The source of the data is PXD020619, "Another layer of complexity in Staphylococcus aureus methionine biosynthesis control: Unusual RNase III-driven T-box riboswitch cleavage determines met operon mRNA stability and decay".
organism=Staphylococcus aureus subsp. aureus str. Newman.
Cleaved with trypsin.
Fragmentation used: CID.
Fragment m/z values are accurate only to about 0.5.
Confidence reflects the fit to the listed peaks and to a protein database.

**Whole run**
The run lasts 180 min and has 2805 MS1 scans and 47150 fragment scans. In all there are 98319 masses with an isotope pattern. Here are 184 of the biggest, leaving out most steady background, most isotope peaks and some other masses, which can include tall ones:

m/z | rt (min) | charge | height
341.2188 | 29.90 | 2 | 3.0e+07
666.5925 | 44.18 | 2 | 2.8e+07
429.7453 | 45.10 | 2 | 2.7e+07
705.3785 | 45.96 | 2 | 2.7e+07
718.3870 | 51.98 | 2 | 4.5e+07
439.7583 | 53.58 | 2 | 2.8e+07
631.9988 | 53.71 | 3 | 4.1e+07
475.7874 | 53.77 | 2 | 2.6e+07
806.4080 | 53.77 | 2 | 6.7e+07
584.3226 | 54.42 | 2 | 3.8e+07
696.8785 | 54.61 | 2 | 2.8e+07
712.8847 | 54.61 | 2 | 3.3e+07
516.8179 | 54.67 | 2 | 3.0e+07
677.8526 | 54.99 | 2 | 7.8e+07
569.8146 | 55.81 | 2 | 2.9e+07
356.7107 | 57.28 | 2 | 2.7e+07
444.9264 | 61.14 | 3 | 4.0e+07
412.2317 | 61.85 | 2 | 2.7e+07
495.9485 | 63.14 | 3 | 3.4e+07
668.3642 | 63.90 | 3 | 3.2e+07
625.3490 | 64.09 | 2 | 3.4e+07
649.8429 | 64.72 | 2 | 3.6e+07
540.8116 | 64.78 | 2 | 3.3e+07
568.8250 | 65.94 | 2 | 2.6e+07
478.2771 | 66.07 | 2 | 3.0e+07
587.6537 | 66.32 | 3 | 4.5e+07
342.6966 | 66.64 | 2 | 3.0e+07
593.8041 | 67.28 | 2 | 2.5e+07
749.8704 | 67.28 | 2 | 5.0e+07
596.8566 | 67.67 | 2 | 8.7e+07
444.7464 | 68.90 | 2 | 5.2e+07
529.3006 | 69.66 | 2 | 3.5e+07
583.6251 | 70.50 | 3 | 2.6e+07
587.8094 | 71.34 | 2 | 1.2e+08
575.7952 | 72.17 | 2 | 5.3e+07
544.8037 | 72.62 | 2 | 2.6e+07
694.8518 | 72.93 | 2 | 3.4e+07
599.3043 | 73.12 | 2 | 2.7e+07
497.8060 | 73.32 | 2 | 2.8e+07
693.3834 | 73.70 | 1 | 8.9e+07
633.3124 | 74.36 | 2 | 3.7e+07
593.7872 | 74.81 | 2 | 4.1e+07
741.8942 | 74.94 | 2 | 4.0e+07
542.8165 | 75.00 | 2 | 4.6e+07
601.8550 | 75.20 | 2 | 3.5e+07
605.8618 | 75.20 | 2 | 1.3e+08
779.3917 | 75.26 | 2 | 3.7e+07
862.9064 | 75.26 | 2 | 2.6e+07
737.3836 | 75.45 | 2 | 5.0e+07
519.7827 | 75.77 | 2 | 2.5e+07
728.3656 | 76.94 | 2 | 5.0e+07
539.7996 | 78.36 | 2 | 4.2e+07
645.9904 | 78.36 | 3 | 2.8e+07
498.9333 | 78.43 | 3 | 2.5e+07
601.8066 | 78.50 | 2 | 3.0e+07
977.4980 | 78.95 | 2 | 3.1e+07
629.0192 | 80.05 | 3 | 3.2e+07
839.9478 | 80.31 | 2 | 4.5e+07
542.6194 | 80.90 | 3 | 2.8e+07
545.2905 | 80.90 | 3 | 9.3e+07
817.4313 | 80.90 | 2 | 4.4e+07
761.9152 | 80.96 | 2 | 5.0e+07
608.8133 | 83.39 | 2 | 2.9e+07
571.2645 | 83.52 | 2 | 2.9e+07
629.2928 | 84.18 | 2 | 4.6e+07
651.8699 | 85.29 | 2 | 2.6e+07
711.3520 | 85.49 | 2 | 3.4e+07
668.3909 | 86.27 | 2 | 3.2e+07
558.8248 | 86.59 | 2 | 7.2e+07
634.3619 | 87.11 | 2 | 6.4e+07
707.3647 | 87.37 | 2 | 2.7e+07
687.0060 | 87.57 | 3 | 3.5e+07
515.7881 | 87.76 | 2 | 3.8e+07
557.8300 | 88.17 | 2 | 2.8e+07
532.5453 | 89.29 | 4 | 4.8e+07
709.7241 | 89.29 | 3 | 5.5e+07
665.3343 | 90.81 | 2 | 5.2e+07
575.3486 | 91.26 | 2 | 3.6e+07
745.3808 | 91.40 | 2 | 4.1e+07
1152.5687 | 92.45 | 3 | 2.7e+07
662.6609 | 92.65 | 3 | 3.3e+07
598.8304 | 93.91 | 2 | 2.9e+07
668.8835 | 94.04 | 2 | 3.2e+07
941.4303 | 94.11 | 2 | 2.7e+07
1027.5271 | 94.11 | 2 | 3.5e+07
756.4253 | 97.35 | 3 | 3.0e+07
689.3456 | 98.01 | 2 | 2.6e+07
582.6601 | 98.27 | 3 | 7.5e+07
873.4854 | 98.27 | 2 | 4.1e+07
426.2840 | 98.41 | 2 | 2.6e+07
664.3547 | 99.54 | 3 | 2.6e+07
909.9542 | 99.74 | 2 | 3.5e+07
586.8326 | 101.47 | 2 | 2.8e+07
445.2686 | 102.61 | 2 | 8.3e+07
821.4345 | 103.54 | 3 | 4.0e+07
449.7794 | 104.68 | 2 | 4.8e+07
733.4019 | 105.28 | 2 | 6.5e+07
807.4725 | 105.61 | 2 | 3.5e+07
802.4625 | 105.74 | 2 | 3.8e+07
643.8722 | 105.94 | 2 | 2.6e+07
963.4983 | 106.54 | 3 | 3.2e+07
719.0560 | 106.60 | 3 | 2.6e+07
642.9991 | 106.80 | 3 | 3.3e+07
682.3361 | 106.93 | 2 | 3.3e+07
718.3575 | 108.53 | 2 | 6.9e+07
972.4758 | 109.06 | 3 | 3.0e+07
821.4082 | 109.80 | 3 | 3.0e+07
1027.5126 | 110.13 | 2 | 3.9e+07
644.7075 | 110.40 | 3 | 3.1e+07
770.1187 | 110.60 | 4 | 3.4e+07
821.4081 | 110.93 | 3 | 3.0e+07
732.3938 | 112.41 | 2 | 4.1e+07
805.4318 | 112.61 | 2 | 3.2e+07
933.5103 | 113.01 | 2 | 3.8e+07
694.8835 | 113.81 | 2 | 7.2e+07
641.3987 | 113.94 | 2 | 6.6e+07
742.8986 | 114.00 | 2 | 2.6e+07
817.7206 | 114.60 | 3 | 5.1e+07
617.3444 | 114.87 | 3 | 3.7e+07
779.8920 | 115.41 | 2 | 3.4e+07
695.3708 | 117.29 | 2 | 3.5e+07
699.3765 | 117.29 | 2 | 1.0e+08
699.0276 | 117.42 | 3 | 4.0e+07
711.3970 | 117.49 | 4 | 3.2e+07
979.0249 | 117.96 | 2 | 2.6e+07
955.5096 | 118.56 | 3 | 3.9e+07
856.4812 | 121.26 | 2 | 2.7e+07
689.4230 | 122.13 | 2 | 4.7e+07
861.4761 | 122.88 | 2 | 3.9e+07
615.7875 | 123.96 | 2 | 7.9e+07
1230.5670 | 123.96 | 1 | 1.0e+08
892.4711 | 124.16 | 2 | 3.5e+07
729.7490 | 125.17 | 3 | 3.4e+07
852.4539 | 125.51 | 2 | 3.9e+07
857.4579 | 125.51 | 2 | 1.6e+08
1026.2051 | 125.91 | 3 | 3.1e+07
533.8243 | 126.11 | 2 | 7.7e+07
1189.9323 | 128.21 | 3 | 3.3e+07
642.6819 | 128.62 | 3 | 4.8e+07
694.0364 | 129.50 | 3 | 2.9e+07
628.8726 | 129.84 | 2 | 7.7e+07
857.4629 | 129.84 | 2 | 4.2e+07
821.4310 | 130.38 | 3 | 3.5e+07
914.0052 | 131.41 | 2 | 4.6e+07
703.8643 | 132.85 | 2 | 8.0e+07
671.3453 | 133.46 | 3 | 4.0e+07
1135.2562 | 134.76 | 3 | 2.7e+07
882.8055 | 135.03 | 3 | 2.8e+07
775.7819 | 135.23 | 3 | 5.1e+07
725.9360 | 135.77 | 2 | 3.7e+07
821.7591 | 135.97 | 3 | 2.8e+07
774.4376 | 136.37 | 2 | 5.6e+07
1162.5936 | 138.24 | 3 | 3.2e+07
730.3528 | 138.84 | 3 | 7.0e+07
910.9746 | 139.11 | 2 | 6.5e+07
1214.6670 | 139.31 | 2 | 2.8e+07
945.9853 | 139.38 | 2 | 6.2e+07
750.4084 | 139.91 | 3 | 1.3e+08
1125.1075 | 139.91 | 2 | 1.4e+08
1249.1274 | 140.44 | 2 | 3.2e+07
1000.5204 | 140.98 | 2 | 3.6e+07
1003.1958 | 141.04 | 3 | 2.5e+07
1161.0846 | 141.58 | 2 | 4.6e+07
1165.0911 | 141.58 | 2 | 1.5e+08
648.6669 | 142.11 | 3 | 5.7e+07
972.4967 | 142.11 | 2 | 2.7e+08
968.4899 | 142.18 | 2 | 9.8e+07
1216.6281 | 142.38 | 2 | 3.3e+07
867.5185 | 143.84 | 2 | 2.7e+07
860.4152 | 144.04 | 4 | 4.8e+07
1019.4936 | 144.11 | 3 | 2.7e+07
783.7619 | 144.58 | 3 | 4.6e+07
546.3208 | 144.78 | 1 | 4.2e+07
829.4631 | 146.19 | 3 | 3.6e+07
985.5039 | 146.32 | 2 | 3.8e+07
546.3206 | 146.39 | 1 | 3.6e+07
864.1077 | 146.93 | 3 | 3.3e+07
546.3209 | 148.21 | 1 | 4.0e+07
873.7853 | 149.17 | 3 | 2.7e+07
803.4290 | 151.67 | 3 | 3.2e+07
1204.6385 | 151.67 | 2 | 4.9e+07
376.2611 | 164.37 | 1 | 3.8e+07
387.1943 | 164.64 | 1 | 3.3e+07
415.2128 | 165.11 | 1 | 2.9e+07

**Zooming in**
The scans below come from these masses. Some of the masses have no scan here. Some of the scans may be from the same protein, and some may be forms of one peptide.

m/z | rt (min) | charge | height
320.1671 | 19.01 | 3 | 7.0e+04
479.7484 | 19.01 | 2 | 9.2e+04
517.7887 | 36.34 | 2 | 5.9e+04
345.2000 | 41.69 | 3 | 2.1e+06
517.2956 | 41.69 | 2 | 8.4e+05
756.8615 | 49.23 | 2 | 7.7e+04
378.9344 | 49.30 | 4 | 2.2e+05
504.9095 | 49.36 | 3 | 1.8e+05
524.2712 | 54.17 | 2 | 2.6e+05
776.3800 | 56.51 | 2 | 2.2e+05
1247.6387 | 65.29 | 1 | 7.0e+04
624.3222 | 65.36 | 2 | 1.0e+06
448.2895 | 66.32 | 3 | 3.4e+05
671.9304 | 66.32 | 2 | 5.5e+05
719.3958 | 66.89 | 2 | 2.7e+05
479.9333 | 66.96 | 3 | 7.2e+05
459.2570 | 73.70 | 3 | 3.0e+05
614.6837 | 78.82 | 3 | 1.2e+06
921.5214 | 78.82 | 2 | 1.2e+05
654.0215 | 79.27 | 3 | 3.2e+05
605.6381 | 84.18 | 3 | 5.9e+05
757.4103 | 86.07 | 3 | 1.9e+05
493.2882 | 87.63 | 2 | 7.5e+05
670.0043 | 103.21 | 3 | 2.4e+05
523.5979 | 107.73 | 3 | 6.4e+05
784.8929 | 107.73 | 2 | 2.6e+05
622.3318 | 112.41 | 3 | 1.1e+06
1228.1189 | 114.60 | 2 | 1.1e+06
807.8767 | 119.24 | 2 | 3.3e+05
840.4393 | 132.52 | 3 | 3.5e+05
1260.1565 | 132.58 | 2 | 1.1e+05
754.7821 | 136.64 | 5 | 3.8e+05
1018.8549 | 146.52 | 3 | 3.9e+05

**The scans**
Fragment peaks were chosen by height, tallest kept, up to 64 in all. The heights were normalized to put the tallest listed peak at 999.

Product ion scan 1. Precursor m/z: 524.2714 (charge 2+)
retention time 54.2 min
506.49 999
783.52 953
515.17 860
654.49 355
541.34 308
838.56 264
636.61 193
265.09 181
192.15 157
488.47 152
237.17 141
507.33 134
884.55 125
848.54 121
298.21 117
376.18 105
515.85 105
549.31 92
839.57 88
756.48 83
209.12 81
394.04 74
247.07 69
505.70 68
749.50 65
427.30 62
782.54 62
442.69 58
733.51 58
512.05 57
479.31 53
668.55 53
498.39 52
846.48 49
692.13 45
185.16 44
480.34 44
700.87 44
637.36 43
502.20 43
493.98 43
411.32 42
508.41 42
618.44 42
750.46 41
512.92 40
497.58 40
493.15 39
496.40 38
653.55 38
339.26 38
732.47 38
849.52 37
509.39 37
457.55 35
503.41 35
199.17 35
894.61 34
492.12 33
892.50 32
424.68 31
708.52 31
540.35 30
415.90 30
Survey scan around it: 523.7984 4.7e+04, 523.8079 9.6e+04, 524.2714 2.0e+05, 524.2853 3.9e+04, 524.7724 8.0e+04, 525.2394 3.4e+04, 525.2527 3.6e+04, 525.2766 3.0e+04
Hits:
* YTELNELR(+10.01) (0.99)
Labelled peaks:
783.52 y(6)
515.17 prec-H2O^2+
654.49 y(5)
541.34 y(4)
265.09 b(2)
237.17 a(2)
507.33 b(4)
884.55 y(7)
298.21 y(2)
376.18 b(3)-H2O
247.07 b(2)-H2O
427.30 y(3)
479.31 a(4)
846.48 b(7)-NH3
185.16 y(1)
508.41 b(4) iso1
732.47 b(6)-H2O

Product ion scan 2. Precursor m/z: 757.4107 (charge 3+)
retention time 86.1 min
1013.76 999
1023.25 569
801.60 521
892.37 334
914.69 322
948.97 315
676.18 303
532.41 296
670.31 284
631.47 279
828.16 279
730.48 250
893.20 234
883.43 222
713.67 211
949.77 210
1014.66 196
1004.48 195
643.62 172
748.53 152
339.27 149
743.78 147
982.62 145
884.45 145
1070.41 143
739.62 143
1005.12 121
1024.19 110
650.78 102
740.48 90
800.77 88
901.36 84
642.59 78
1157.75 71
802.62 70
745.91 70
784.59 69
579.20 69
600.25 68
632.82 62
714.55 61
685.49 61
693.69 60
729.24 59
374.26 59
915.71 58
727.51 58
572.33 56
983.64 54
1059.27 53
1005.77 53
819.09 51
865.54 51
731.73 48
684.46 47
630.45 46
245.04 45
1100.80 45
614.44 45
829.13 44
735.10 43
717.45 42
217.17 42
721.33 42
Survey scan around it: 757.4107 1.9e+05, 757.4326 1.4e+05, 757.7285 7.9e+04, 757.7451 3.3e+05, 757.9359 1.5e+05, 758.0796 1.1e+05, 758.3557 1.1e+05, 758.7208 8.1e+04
Hits:
* MIEIEK(+8.01)PR(+10.01)IETIEISEDAK(+8.01) (0.99)
Labelled peaks:
1013.76 y(17)^2+
1023.25 b(17)^2+
892.37 y(15)^2+
948.97 y(16)^2+
676.18 y(17)^3+
670.31 y(6)
828.16 y(14)^2+
1070.41 y(18)^2+
800.77 b(13)^2+
901.36 b(15)^2+
374.26 b(3)
245.04 b(2)
217.17 a(2)

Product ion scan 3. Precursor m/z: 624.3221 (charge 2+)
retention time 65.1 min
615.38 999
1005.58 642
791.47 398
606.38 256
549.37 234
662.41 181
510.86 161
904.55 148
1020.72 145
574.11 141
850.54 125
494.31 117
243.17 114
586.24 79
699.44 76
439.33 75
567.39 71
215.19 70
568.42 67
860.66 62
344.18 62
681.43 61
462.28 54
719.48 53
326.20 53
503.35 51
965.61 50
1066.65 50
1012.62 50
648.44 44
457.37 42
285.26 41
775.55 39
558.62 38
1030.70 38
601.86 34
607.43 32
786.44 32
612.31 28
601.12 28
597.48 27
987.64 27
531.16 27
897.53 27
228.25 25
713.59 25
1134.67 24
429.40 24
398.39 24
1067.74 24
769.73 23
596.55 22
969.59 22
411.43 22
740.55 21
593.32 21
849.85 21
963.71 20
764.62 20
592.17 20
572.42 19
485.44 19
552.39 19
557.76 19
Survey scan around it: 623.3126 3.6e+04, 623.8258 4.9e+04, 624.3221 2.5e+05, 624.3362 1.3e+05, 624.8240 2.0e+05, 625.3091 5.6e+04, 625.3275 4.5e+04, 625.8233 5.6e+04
Hits:
* IETIEISEDAK (0.99)
Labelled peaks:
615.38 prec-H2O^2+
1005.58 y(9)
791.47 y(7)
549.37 y(5)
662.41 y(6)
904.55 y(8)
494.31 y(9)-H2O^2+
243.17 b(2)
699.44 b(6)
439.33 b(4)-H2O
215.19 a(2)
344.18 b(3)
681.43 b(6)-H2O
462.28 y(4)
326.20 b(3)-H2O
503.35 y(9)^2+
1012.62 b(9)-H2O
457.37 b(4)
1030.70 b(9)
786.44 b(7)
987.64 y(9)-H2O
897.53 b(8)-H2O
1134.67 y(10)
429.40 a(4)

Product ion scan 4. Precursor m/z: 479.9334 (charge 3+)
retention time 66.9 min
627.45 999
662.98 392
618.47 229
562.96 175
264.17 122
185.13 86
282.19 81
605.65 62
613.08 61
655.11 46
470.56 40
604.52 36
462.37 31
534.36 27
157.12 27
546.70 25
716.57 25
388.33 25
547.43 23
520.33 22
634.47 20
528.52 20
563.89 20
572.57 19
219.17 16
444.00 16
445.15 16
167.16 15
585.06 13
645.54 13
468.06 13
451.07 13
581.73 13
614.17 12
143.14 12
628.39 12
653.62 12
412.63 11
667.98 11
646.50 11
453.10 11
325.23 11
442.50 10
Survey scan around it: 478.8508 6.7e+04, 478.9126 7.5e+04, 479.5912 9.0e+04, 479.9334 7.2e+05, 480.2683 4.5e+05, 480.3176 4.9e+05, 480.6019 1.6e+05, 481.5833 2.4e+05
Hits:
* LAEGYETHLVGIK(+8.01) (0.98)
Labelled peaks:
627.45 y(11)^2+
662.98 y(12)^2+
618.47 y(11)-H2O^2+
562.96 y(10)^2+
185.13 b(2)
157.12 a(2)
388.33 y(7)^2+
520.33 y(5)-NH3

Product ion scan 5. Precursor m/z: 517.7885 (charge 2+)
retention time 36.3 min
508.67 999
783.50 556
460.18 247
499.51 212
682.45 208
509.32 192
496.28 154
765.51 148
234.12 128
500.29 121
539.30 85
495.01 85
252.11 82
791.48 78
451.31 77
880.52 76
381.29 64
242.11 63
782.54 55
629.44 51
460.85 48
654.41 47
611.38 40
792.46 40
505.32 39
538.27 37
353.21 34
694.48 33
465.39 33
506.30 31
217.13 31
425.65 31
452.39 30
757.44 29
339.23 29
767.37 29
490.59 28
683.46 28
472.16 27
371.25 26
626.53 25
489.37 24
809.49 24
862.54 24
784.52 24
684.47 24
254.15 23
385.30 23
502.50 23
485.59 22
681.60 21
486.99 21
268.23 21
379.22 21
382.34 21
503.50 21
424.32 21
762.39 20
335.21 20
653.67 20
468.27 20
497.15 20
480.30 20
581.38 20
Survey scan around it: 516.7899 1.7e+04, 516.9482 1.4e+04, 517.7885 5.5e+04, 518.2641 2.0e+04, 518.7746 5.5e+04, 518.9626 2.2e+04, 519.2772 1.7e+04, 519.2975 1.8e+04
Hits:
* DK(+8.01)TADDIIK(+8.01) (0.99)
Labelled peaks:
508.67 prec-H2O^2+
783.50 y(7)
460.18 y(8)^2+
682.45 y(6)
496.28 y(4)
765.51 y(7)-H2O
234.12 b(2)-H2O
539.30 b(5)
252.11 b(2)
880.52 b(8)
381.29 y(3)
654.41 b(6)
611.38 y(5)
353.21 b(3)
767.37 b(7)
683.46 y(6) iso1
862.54 b(8)-H2O
784.52 y(7) iso1
268.23 y(2)
382.34 y(3) iso1
424.32 b(4)
335.21 b(3)-H2O
497.15 y(4) iso1

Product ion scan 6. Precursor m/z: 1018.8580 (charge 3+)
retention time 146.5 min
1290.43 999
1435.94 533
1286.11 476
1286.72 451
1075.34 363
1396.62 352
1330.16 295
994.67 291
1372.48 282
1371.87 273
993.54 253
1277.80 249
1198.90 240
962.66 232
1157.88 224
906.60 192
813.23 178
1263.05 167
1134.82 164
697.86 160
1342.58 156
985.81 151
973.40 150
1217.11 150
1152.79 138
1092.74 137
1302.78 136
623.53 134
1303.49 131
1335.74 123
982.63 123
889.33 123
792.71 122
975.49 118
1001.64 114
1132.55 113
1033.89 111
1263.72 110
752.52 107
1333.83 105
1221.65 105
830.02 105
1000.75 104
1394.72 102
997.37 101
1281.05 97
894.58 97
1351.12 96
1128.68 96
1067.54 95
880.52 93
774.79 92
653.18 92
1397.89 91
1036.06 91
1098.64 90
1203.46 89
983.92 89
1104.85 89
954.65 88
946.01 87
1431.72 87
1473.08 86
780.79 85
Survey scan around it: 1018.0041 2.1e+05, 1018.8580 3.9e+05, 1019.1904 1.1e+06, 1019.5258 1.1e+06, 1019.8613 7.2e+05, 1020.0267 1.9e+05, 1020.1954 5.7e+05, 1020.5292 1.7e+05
Hits:
* AIVISPGPGNPDDYPILNEVLEQFYQR(+10.01) (0.90)
Labelled peaks:
1290.43 b(24)^2+
1435.94 y(25)^2+ or b(26)^2+
1286.11 y(22)^2+
1075.34 y(17)^2+
1396.62 b(14)
1371.87 b(25)^2+
993.54 y(7)
906.60 b(10)
1152.79 b(22)^2+
1092.74 y(8)
623.53 y(4)
1335.74 y(10)
975.49 y(7)-H2O or a(11)
1221.65 y(9)
830.02 y(13)^2+
880.52 y(6)
1431.72 y(11)-NH3

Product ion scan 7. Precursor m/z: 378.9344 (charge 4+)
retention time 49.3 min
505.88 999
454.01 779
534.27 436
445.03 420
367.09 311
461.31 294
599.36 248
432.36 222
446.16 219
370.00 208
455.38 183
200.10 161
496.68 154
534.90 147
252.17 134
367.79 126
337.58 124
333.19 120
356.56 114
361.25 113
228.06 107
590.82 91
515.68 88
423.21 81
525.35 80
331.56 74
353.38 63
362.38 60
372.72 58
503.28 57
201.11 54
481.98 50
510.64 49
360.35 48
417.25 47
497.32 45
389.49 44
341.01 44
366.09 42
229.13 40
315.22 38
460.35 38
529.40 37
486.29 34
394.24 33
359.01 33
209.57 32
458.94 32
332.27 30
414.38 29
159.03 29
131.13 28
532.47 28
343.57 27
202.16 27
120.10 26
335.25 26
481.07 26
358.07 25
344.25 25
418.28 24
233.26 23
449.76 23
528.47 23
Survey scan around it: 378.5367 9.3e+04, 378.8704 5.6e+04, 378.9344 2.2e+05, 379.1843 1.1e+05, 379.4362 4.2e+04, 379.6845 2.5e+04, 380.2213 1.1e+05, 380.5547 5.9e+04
Hits:
* MSNLGFEHTGFHK(+8.01) (0.99)
Labelled peaks:
505.88 y(8)^2+
454.01 b(12)^3+
534.27 y(9)^2+
432.36 y(7)^2+ or y(11)^3+
367.79 y(6)^2+
333.19 b(3)
590.82 y(10)^2+
503.28 b(5)
120.10 F immonium

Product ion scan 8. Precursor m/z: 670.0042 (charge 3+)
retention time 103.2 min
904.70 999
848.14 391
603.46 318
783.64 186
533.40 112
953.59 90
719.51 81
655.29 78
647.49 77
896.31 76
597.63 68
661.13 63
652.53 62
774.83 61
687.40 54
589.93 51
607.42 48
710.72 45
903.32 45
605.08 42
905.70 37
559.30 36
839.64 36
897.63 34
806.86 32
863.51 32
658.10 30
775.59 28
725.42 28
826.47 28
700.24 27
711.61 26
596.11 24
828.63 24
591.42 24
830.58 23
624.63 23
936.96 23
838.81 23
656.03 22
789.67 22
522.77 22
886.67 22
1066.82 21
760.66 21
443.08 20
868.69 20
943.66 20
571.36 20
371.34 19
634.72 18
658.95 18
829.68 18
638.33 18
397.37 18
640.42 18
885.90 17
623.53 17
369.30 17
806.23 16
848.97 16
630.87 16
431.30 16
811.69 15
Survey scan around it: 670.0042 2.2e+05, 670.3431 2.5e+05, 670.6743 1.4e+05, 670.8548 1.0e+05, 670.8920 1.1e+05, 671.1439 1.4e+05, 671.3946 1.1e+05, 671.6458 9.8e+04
Hits:
* SILEQQMIHQLQQMDR(+10.01) (0.99)
Labelled peaks:
904.70 y(14)^2+
848.14 y(13)^2+
603.46 y(14)^3+
783.64 y(12)^2+
533.40 y(8)^2+
719.51 y(11)^2+
655.29 y(10)^2+
687.40 y(5)
589.93 y(9)^2+
559.30 y(4)
725.42 b(12)^2+

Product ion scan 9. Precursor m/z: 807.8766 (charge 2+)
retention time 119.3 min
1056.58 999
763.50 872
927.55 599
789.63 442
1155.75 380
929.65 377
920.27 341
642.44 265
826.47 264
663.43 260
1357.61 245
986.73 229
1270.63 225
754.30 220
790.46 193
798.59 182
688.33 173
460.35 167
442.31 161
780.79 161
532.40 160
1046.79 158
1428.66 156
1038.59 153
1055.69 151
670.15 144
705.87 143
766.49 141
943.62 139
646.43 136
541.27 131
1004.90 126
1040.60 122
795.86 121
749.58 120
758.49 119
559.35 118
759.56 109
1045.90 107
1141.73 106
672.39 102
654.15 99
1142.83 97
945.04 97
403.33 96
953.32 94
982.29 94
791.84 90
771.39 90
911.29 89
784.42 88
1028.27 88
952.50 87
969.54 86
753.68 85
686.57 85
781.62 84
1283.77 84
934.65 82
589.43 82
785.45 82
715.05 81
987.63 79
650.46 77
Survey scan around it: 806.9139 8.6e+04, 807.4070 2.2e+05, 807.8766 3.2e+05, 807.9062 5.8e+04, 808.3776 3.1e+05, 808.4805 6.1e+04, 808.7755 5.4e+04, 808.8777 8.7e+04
Hits:
* VSASDVETYMETFK(+8.01) (0.99)
Labelled peaks:
1056.58 y(8)
927.55 y(7)
789.63 b(8)
1155.75 y(9)
826.47 y(6)
663.43 y(5)
1357.61 y(11)
1270.63 y(10)
790.46 b(8) iso1
688.33 b(7)
460.35 b(5)
442.31 b(5)-H2O
532.40 y(4)
1428.66 y(12)
1038.59 y(8)-H2O
646.43 y(5)-NH3
541.27 b(6)-H2O
758.49 y(13)^2+
559.35 b(6)
403.33 y(3)
771.39 b(8)-H2O
952.50 b(9)
715.05 y(12)^2+

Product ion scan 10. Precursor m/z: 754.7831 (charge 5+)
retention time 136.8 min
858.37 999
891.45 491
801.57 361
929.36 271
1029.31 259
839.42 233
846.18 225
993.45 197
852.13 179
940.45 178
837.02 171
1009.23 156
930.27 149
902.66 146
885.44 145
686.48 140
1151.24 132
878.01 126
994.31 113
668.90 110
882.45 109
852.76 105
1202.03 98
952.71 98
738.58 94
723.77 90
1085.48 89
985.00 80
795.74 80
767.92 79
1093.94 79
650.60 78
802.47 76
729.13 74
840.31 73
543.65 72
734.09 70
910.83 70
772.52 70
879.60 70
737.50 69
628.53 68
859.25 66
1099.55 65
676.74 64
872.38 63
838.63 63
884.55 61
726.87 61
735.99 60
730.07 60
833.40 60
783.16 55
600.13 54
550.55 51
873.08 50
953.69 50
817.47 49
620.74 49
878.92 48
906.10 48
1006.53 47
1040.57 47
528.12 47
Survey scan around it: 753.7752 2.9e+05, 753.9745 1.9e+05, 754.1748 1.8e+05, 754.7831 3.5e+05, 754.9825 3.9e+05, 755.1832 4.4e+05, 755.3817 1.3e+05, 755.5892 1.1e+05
Hits:
* IMTEHLNIFVGLTDEAQNAEIMIEK(+8.01)EEDQK(+8.01)EK(+8.01) (0.90)
Labelled peaks:
858.37 y(22)^3+
891.45 y(23)^3+
801.57 y(20)^3+
1029.31 y(17)^2+
839.42 b(7)
993.45 y(16)^2+
940.45 y(24)^3+
837.02 y(13)^2+
686.48 y(17)^3+
1151.24 y(19)^2+
1202.03 y(20)^2+
840.31 b(7) iso1
1099.55 b(9)

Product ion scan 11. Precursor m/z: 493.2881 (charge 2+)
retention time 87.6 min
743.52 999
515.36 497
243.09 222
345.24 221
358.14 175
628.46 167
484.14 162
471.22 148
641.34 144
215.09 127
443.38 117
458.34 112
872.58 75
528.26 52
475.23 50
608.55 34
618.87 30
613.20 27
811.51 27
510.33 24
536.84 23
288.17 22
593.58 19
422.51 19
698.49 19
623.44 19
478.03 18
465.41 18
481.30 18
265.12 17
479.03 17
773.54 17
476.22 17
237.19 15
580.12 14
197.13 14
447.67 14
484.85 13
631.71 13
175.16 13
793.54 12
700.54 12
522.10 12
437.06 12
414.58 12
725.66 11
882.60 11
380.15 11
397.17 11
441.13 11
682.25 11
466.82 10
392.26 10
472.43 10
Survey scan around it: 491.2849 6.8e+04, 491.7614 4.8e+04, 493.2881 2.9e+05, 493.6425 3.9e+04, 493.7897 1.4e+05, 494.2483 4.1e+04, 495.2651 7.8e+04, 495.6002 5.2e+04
Hits:
* LEDLGLGLR (0.99)
Labelled peaks:
743.52 y(7)
515.36 y(5)
243.09 b(2)
345.24 y(3)
358.14 b(3)
628.46 y(6)
484.14 prec-H2O^2+
471.22 b(4)
641.34 b(6)
215.09 a(2)
458.34 y(4)
872.58 y(8)
528.26 b(5)
811.51 b(8)
510.33 b(5)-H2O
288.17 y(2)

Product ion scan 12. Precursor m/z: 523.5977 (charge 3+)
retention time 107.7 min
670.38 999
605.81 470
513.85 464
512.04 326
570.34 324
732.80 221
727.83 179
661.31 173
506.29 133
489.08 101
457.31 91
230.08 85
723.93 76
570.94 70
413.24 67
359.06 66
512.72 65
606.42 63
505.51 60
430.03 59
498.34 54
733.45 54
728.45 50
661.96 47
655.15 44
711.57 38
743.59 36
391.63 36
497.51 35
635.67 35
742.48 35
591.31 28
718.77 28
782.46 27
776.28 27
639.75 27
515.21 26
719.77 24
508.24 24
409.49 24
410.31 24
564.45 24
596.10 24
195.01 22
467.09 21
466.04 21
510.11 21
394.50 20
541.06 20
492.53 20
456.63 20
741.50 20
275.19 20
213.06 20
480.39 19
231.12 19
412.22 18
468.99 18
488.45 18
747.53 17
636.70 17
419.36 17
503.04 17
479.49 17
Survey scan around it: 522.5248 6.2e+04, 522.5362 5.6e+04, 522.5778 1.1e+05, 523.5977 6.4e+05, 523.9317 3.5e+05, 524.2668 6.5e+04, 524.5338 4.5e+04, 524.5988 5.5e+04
Hits:
* NDEAIIMAFEHIR(+10.01) (0.99)
Labelled peaks:
670.38 y(11)^2+
605.81 y(10)^2+
513.85 y(8)^2+
570.34 y(9)^2+
727.83 y(12)^2+
661.31 y(11)-H2O^2+
457.31 y(7)^2+
230.08 b(2)
359.06 b(3)
430.03 b(4)
782.46 y(6)

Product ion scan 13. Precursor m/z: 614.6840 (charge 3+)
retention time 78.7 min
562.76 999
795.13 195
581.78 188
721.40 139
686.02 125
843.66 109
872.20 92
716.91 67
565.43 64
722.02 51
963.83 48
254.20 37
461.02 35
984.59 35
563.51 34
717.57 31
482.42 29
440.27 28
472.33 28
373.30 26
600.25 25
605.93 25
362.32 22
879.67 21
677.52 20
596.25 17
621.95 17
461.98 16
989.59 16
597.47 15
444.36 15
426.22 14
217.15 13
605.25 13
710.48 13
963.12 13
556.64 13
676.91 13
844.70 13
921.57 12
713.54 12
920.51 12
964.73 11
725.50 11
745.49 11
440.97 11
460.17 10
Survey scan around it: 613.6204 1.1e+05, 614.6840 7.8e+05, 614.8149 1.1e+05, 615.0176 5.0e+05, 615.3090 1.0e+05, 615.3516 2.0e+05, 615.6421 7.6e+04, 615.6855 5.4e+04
Hits:
* VGPFAQLR(+10.01)PGAQLGADVK(+8.01) (0.99)
Labelled peaks:
562.76 y(16)^3+
795.13 y(15)^2+ or b(16)^2+
581.78 y(17)^3+
721.40 y(7)-NH3 or y(14)^2+
686.02 y(13)^2+
843.66 y(16)^2+
872.20 y(17)^2+
565.43 y(11)^2+
482.42 y(10)^2+
440.27 y(4)
472.33 b(5)
373.30 a(4)
600.25 b(6)
879.67 b(8)

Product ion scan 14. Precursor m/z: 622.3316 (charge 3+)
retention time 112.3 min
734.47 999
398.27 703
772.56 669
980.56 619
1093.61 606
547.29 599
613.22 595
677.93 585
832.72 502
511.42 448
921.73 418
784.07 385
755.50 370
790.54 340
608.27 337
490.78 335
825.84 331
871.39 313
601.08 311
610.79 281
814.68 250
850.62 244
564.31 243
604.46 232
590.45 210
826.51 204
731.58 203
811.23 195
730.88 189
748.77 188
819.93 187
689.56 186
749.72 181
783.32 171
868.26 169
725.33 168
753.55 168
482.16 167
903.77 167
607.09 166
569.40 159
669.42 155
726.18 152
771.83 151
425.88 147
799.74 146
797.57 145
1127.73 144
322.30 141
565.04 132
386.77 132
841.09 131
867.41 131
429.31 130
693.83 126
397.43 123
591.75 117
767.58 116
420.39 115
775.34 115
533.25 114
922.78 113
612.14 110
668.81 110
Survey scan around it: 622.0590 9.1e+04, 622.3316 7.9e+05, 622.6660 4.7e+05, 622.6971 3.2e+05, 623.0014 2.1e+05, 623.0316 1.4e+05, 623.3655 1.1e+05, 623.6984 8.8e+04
Hits:
* ILEAHDTEALFNLVNR(+10.01) (0.99)
Labelled peaks:
734.47 b(13)^2+
398.27 y(3)
772.56 y(6)
980.56 b(9)
1093.61 b(10)
547.29 b(10)^2+ or y(14)^3+
677.93 b(12)^2+
511.42 y(4)
784.07 b(14)^2+
755.50 y(13)^2+
490.78 b(9)^2+
564.31 b(5)
819.93 y(14)^2+
386.77 y(6)^2+
841.09 b(15)^2+

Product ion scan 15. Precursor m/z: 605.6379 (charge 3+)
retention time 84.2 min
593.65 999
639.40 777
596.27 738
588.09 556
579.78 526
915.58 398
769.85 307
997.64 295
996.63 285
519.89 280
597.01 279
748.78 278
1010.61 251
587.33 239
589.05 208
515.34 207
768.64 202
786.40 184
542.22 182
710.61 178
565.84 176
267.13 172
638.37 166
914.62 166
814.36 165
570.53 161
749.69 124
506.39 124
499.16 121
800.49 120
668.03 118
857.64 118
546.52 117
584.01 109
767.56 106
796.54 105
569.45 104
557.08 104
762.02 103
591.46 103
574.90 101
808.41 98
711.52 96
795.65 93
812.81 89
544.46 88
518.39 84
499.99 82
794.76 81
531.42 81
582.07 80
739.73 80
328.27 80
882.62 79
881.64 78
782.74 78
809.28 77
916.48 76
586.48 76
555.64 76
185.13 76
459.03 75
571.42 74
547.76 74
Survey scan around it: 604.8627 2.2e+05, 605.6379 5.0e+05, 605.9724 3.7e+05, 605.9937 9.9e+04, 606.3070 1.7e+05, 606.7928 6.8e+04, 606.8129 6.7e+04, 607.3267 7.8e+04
Hits:
* YHSLIADGATFPNC(+57.02)LK(+8.01) (0.55)
Labelled peaks:
639.40 y(5)
596.27 b(5)-H2O
579.78 b(11)-H2O^2+
515.34 b(10)^2+
786.40 y(6)
542.22 y(4)
565.84 y(10)^2+
506.39 b(10)-H2O^2+
800.49 b(7)
586.48 a(5)

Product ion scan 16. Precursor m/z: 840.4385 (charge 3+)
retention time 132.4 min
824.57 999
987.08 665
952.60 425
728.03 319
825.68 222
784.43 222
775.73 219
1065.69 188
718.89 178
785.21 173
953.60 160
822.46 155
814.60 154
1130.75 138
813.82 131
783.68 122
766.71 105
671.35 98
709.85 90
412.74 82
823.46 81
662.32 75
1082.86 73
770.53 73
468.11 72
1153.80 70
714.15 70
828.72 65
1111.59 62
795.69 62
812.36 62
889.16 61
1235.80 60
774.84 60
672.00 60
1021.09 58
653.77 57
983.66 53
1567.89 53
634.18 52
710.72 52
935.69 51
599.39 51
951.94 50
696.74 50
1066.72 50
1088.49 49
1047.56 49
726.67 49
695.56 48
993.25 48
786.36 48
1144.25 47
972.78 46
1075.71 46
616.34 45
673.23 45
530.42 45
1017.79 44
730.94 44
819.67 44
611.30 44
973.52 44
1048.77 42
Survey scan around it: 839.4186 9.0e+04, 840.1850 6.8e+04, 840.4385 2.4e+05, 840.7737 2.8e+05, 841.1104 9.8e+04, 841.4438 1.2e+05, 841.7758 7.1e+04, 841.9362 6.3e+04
Hits:
* DIHESIC(+57.02)QSTLGLLQPQMGLLR(+10.01) (0.90)
Labelled peaks:
824.57 y(7)
952.60 y(8)
728.03 b(13)^2+
825.68 y(7) iso1
784.43 b(14)^2+
775.73 b(14)-H2O^2+
1065.69 y(9)
718.89 b(13)-H2O^2+
953.60 y(8) iso1
671.35 b(12)^2+
412.74 y(7)^2+
1111.59 b(20)^2+
1235.80 y(11)
983.66 b(8)
1567.89 b(14)
599.39 y(5)
1066.72 y(9) iso1
1047.56 y(9)-H2O
695.56 b(6)

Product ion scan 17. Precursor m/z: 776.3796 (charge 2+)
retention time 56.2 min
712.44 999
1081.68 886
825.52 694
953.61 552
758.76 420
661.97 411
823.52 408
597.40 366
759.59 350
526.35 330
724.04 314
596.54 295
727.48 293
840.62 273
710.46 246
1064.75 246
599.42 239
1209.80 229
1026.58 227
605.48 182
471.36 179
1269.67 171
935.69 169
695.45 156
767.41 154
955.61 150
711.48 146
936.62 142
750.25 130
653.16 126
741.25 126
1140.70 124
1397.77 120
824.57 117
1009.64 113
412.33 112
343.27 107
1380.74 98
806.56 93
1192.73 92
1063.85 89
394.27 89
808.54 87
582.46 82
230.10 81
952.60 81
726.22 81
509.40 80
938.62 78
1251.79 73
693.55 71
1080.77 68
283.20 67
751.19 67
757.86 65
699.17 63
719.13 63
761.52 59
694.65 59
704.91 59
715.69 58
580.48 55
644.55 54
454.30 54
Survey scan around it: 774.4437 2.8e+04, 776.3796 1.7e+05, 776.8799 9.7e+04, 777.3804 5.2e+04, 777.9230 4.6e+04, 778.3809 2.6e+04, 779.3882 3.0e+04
Hits:
* DNLQQQLDANEQK(+8.01) (0.99)
Labelled peaks:
712.44 y(6)
1081.68 y(9)
825.52 y(7)
953.61 y(8)
661.97 y(11)^2+
823.52 b(7)-NH3
597.40 y(5)
526.35 y(4)
596.54 y(10)-H2O^2+
727.48 b(6)
840.62 b(7)
710.46 b(6)-NH3
599.42 b(5)
1209.80 y(10)
1026.58 b(9)
605.48 y(10)^2+
471.36 b(4)
1269.67 b(11)
695.45 y(6)-NH3
767.41 prec-H2O^2+
955.61 b(8)
711.48 b(6)-NH3 iso1
1140.70 b(10)
1397.77 b(12)
824.57 b(7)-NH3 iso1
1009.64 b(9)-NH3
412.33 y(3)
343.27 b(3)
1380.74 b(12)-NH3
1192.73 y(10)-NH3
394.27 y(3)-H2O
808.54 y(7)-NH3
582.46 b(5)-NH3
230.10 b(2)
509.40 y(4)-NH3
938.62 b(8)-NH3
1251.79 b(11)-H2O
283.20 y(2)
719.13 y(12)^2+
580.48 y(5)-NH3
454.30 b(4)-NH3

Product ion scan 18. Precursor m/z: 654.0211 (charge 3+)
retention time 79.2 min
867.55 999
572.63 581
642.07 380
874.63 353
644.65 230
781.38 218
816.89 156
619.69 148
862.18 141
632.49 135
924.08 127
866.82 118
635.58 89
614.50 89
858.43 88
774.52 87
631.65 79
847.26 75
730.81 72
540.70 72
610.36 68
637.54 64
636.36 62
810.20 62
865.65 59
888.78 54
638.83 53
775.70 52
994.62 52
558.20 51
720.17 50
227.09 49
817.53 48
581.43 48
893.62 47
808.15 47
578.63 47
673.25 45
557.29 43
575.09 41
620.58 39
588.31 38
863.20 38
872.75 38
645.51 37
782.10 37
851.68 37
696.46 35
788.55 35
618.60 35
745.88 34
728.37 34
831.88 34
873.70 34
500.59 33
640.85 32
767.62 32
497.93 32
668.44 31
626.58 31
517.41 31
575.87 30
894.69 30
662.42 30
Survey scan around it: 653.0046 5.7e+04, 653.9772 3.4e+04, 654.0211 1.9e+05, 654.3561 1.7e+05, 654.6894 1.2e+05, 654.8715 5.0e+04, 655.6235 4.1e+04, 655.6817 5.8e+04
Hits:
* LLTATDALQEHVNQQIR(+10.01) (0.99)
Labelled peaks:
867.55 y(15)^2+
781.38 y(13)^2+ or b(8)-H2O
816.89 y(14)^2+
924.08 y(16)^2+
858.43 y(15)-H2O^2+
227.09 b(2)
581.43 y(9)^2+
517.41 y(8)^2+

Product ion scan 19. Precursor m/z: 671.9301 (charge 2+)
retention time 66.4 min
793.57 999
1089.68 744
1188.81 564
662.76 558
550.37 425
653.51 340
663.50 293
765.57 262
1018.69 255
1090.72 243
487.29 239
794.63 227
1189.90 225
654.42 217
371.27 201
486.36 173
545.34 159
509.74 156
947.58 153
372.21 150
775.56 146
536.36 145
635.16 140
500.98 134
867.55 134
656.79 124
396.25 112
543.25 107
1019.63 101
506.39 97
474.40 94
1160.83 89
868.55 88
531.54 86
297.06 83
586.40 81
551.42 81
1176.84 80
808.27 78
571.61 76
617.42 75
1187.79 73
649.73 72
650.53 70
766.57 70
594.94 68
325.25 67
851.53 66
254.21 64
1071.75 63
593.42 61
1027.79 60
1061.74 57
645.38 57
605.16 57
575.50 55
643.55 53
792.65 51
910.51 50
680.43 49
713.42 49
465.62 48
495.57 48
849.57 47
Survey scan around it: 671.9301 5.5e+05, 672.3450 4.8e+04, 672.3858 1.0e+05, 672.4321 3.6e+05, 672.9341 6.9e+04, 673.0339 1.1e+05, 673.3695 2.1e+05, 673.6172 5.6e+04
Hits:
* R(+10.01)ILLSSLPGAAVK(+8.01) (0.99)
Labelled peaks:
793.57 b(7)
1089.68 b(11)
1188.81 b(12)
662.76 prec-H2O^2+
550.37 y(6)
765.57 a(7)
1018.69 b(10)
1090.72 b(11) iso1
794.63 b(7) iso1
1189.90 b(12) iso1
545.34 b(11)^2+
947.58 b(9)
775.56 b(7)-H2O
396.25 y(4)
1019.63 b(10) iso1
506.39 b(4)
474.40 b(9)^2+
1160.83 a(12)
551.42 y(6) iso1
1176.84 y(12)
594.94 b(12)^2+
325.25 y(3)
254.21 y(2)
1071.75 b(11)-H2O
593.42 b(5)
1061.74 a(11)
645.38 y(7)-H2O
575.50 b(5)-H2O
680.43 b(6)

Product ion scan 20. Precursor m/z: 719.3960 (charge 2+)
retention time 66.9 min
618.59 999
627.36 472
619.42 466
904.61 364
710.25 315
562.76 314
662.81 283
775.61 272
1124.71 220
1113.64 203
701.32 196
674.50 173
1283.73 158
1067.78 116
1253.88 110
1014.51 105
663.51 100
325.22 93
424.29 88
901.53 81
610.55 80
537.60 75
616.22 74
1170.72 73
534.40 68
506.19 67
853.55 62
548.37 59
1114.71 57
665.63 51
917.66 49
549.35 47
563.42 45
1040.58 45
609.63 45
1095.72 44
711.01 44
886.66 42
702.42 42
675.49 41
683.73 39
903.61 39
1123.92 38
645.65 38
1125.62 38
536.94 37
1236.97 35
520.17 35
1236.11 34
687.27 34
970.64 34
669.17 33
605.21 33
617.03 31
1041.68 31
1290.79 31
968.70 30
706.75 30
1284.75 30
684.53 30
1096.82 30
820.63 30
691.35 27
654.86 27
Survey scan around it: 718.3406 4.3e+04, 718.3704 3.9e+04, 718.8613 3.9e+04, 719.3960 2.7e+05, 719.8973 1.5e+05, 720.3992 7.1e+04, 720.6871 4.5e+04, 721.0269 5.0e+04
Same neutral mass as scan 4, at another charge and at about the same time. Shared peaks include that scan's y(10)^2+, y(11)^2+ and y(12)^2+.
Hits:
* LAEGYETHLVGIK(+8.01) (0.99)
Labelled peaks:
618.59 y(11)-H2O^2+
627.36 y(11)^2+
904.61 y(8)
710.25 prec-H2O^2+
562.76 y(10)^2+
662.81 y(12)^2+
775.61 y(7)
1124.71 y(10)
1113.64 b(10)
674.50 y(6)
1283.73 b(12)
1067.78 y(9)
1253.88 y(11)
1014.51 b(9)
663.51 b(6)
325.22 y(3)
424.29 y(4)
901.53 b(8)
537.60 y(5)
1170.72 b(11)
1114.71 b(10) iso1
1095.72 b(10)-H2O
886.66 y(8)-H2O
675.49 y(6) iso1
1125.62 y(10) iso1
1284.75 b(12) iso1
1096.82 b(10)-H2O iso1

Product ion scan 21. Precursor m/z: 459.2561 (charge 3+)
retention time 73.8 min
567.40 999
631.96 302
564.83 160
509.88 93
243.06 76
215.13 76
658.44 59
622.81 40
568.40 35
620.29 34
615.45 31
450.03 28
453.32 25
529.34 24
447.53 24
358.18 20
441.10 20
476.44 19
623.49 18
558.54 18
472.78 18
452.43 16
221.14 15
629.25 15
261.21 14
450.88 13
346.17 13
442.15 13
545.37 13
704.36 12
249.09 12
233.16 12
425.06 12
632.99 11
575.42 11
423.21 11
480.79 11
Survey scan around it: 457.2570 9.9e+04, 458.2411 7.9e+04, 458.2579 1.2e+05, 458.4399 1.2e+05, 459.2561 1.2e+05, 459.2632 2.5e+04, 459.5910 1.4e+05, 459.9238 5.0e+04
Hits:
* LEDLGLGLR(+10.01)K(+8.01)ED (0.99)
Labelled peaks:
567.40 y(10)^2+
631.96 y(11)^2+
509.88 y(9)^2+
243.06 b(2)
215.13 a(2)
622.81 y(11)-H2O^2+
358.18 b(3)

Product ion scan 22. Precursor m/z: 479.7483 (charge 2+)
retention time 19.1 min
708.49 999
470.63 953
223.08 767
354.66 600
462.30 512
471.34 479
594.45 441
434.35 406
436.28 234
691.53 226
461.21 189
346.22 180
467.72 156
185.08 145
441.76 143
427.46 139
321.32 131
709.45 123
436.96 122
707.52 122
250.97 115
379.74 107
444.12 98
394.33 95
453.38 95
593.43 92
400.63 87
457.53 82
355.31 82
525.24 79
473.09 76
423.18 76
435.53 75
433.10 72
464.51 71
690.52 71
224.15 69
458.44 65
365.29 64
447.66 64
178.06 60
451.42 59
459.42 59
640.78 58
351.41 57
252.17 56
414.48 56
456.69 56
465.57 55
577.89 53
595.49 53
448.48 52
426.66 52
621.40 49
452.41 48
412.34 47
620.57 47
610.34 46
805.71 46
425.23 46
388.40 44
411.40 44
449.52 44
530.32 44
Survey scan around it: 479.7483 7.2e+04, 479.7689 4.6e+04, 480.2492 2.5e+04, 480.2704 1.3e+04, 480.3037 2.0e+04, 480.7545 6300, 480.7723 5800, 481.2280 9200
Hits:
* SYNC(+57.02)LK(+8.01)R(+10.01) (0.99)
Labelled peaks:
708.49 y(5)
470.63 prec-H2O^2+
223.08 a(2)
354.66 y(5)^2+
594.45 y(4)
434.35 y(3)
436.28 y(6)^2+
185.08 y(1)
321.32 y(2)
709.45 y(5) iso1
525.24 b(4)
435.53 y(3) iso1
365.29 b(3)
595.49 y(4) iso1
610.34 a(5)

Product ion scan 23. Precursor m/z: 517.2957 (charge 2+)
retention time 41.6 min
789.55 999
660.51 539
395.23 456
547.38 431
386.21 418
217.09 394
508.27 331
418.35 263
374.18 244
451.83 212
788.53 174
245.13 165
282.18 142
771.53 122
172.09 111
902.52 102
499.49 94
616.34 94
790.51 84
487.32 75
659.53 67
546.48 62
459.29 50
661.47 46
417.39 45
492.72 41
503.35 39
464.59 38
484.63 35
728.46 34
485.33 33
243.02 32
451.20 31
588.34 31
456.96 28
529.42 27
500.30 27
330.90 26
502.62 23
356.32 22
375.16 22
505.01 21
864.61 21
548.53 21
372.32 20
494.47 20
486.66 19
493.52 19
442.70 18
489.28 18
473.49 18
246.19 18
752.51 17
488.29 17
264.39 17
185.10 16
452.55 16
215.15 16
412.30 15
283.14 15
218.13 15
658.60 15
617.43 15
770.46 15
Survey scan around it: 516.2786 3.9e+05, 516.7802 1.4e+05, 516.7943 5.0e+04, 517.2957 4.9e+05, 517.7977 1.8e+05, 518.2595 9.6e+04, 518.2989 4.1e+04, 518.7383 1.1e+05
Relative to scan 2, this peptide measures about 1236.63 Da lighter. The peaks in common include that scan's b(2) and b(3). Moved by the same mass, divided by the ion's charge: that scan's y(16)^2+ to 330.90 (y(5)^2+ here), y(17)^2+ to 395.23 (y(6)^2+ here), y(18)^2+ to 451.83 (y(7)^2+ here).
Hits:
* MIEIEK(+8.01)PR(+10.01) (0.99)
Labelled peaks:
789.55 y(6)
660.51 y(5)
395.23 y(6)^2+
547.38 y(4)
217.09 a(2)
508.27 prec-H2O^2+
418.35 y(3)
374.18 b(3)
451.83 y(7)^2+
245.13 b(2)
282.18 y(2)
771.53 y(6)-H2O
902.52 y(7)
616.34 b(5)
790.51 y(6) iso1
487.32 b(4)
459.29 a(4)
661.47 y(5) iso1
588.34 a(5)
529.42 y(4)-H2O
330.90 y(5)^2+
356.32 b(3)-H2O
375.16 b(3) iso1
548.53 y(4) iso1
488.29 b(4) iso1
617.43 b(5) iso1

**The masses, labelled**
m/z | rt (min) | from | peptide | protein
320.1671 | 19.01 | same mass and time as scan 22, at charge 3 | SYNC(+57.02)LK(+8.01)R(+10.01) | rpoA
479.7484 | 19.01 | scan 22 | SYNC(+57.02)LK(+8.01)R(+10.01) | rpoA
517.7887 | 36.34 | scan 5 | DK(+8.01)TADDIIK(+8.01) | femA
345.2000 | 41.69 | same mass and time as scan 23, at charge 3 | MIEIEK(+8.01)PR(+10.01) | rpoA
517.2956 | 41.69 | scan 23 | MIEIEK(+8.01)PR(+10.01) | rpoA
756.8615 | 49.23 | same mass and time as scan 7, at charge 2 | MSNLGFEHTGFHK(+8.01) | femA
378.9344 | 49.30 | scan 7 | MSNLGFEHTGFHK(+8.01) | femA
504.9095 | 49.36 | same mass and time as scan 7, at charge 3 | MSNLGFEHTGFHK(+8.01) | femA
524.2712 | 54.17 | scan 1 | YTELNELR(+10.01) | Dynamin N-terminal domain-containing protein (A0A0H3KGG7)
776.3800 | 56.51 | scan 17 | DNLQQQLDANEQK(+8.01) | femA
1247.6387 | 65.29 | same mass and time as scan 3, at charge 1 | IETIEISEDAK | rpoA
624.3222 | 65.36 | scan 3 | IETIEISEDAK | rpoA
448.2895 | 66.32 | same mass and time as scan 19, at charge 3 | R(+10.01)ILLSSLPGAAVK(+8.01) | rpoA
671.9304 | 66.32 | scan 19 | R(+10.01)ILLSSLPGAAVK(+8.01) | rpoA
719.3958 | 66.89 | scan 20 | LAEGYETHLVGIK(+8.01) | femA
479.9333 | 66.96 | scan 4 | LAEGYETHLVGIK(+8.01) | femA
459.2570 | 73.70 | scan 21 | LEDLGLGLR(+10.01)K(+8.01)ED | rpoA
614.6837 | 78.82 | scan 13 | VGPFAQLR(+10.01)PGAQLGADVK(+8.01) | glmU
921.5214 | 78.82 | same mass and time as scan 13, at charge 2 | VGPFAQLR(+10.01)PGAQLGADVK(+8.01) | glmU
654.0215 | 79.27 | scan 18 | LLTATDALQEHVNQQIR(+10.01) | Dynamin N-terminal domain-containing protein (A0A0H3KGG7)
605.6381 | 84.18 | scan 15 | YHSLIADGATFPNC(+57.02)LK(+8.01) (uncertain) | pabA, if the peptide is right
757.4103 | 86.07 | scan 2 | MIEIEK(+8.01)PR(+10.01)IETIEISEDAK(+8.01) | rpoA
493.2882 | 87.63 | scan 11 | LEDLGLGLR | rpoA
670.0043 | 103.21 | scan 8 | SILEQQMIHQLQQMDR(+10.01) | Dynamin N-terminal domain-containing protein (A0A0H3KGG7)
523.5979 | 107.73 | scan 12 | NDEAIIMAFEHIR(+10.01) | pabA
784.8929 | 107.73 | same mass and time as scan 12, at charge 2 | NDEAIIMAFEHIR(+10.01) | pabA
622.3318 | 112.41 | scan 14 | ILEAHDTEALFNLVNR(+10.01) | Uncharacterized protein (A0A0H3KEA1)
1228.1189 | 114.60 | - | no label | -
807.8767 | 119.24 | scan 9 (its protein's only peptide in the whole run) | VSASDVETYMETFK(+8.01) | Aromatic amino acid beta-eliminating lyase (A0A0H3K8H1) (rests on one peptide)
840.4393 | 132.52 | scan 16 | DIHESIC(+57.02)QSTLGLLQPQMGLLR(+10.01) | Dynamin N-terminal domain-containing protein (A0A0H3KGG7)
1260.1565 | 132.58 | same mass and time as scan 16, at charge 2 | DIHESIC(+57.02)QSTLGLLQPQMGLLR(+10.01) | Dynamin N-terminal domain-containing protein (A0A0H3KGG7)
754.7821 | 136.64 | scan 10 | IMTEHLNIFVGLTDEAQNAEIMIEK(+8.01)EEDQK(+8.01)EK(+8.01) | rpoA
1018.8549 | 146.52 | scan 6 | AIVISPGPGNPDDYPILNEVLEQFYQR(+10.01) | pabA

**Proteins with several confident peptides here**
- Scans 1, 8, 16 and 18: 4 peptides of Dynamin N-terminal domain-containing protein (NWMN_1351, A0A0H3KGG7). These scans cover residues 377-393, 492-499, 872-887 and 1068-1089 of its 1146 residues.
- Scans 2, 3, 10, 11, 19, 21, 22 and 23: 8 peptides of DNA-directed RNA polymerase subunit alpha (rpoA, A6QJ66). These scans cover residues 1-19, 42-54, 216-247, 262-268 and 303-314 of its 314 residues.
- Scans 4, 5, 7, 17 and 20: 4 peptides of Aminoacyltransferase FemA (femA, P0A0A5). These scans cover residues 34-46, 135-147, 165-173 and 284-296 of its 420 residues.
- Scans 6 and 12: 2 peptides of Para-aminobenzoate synthase component II (pabA, A0A0H3K6Q7). These scans cover residues 47-73 and 148-160 of its 197 residues. Scan 15 may belong here too.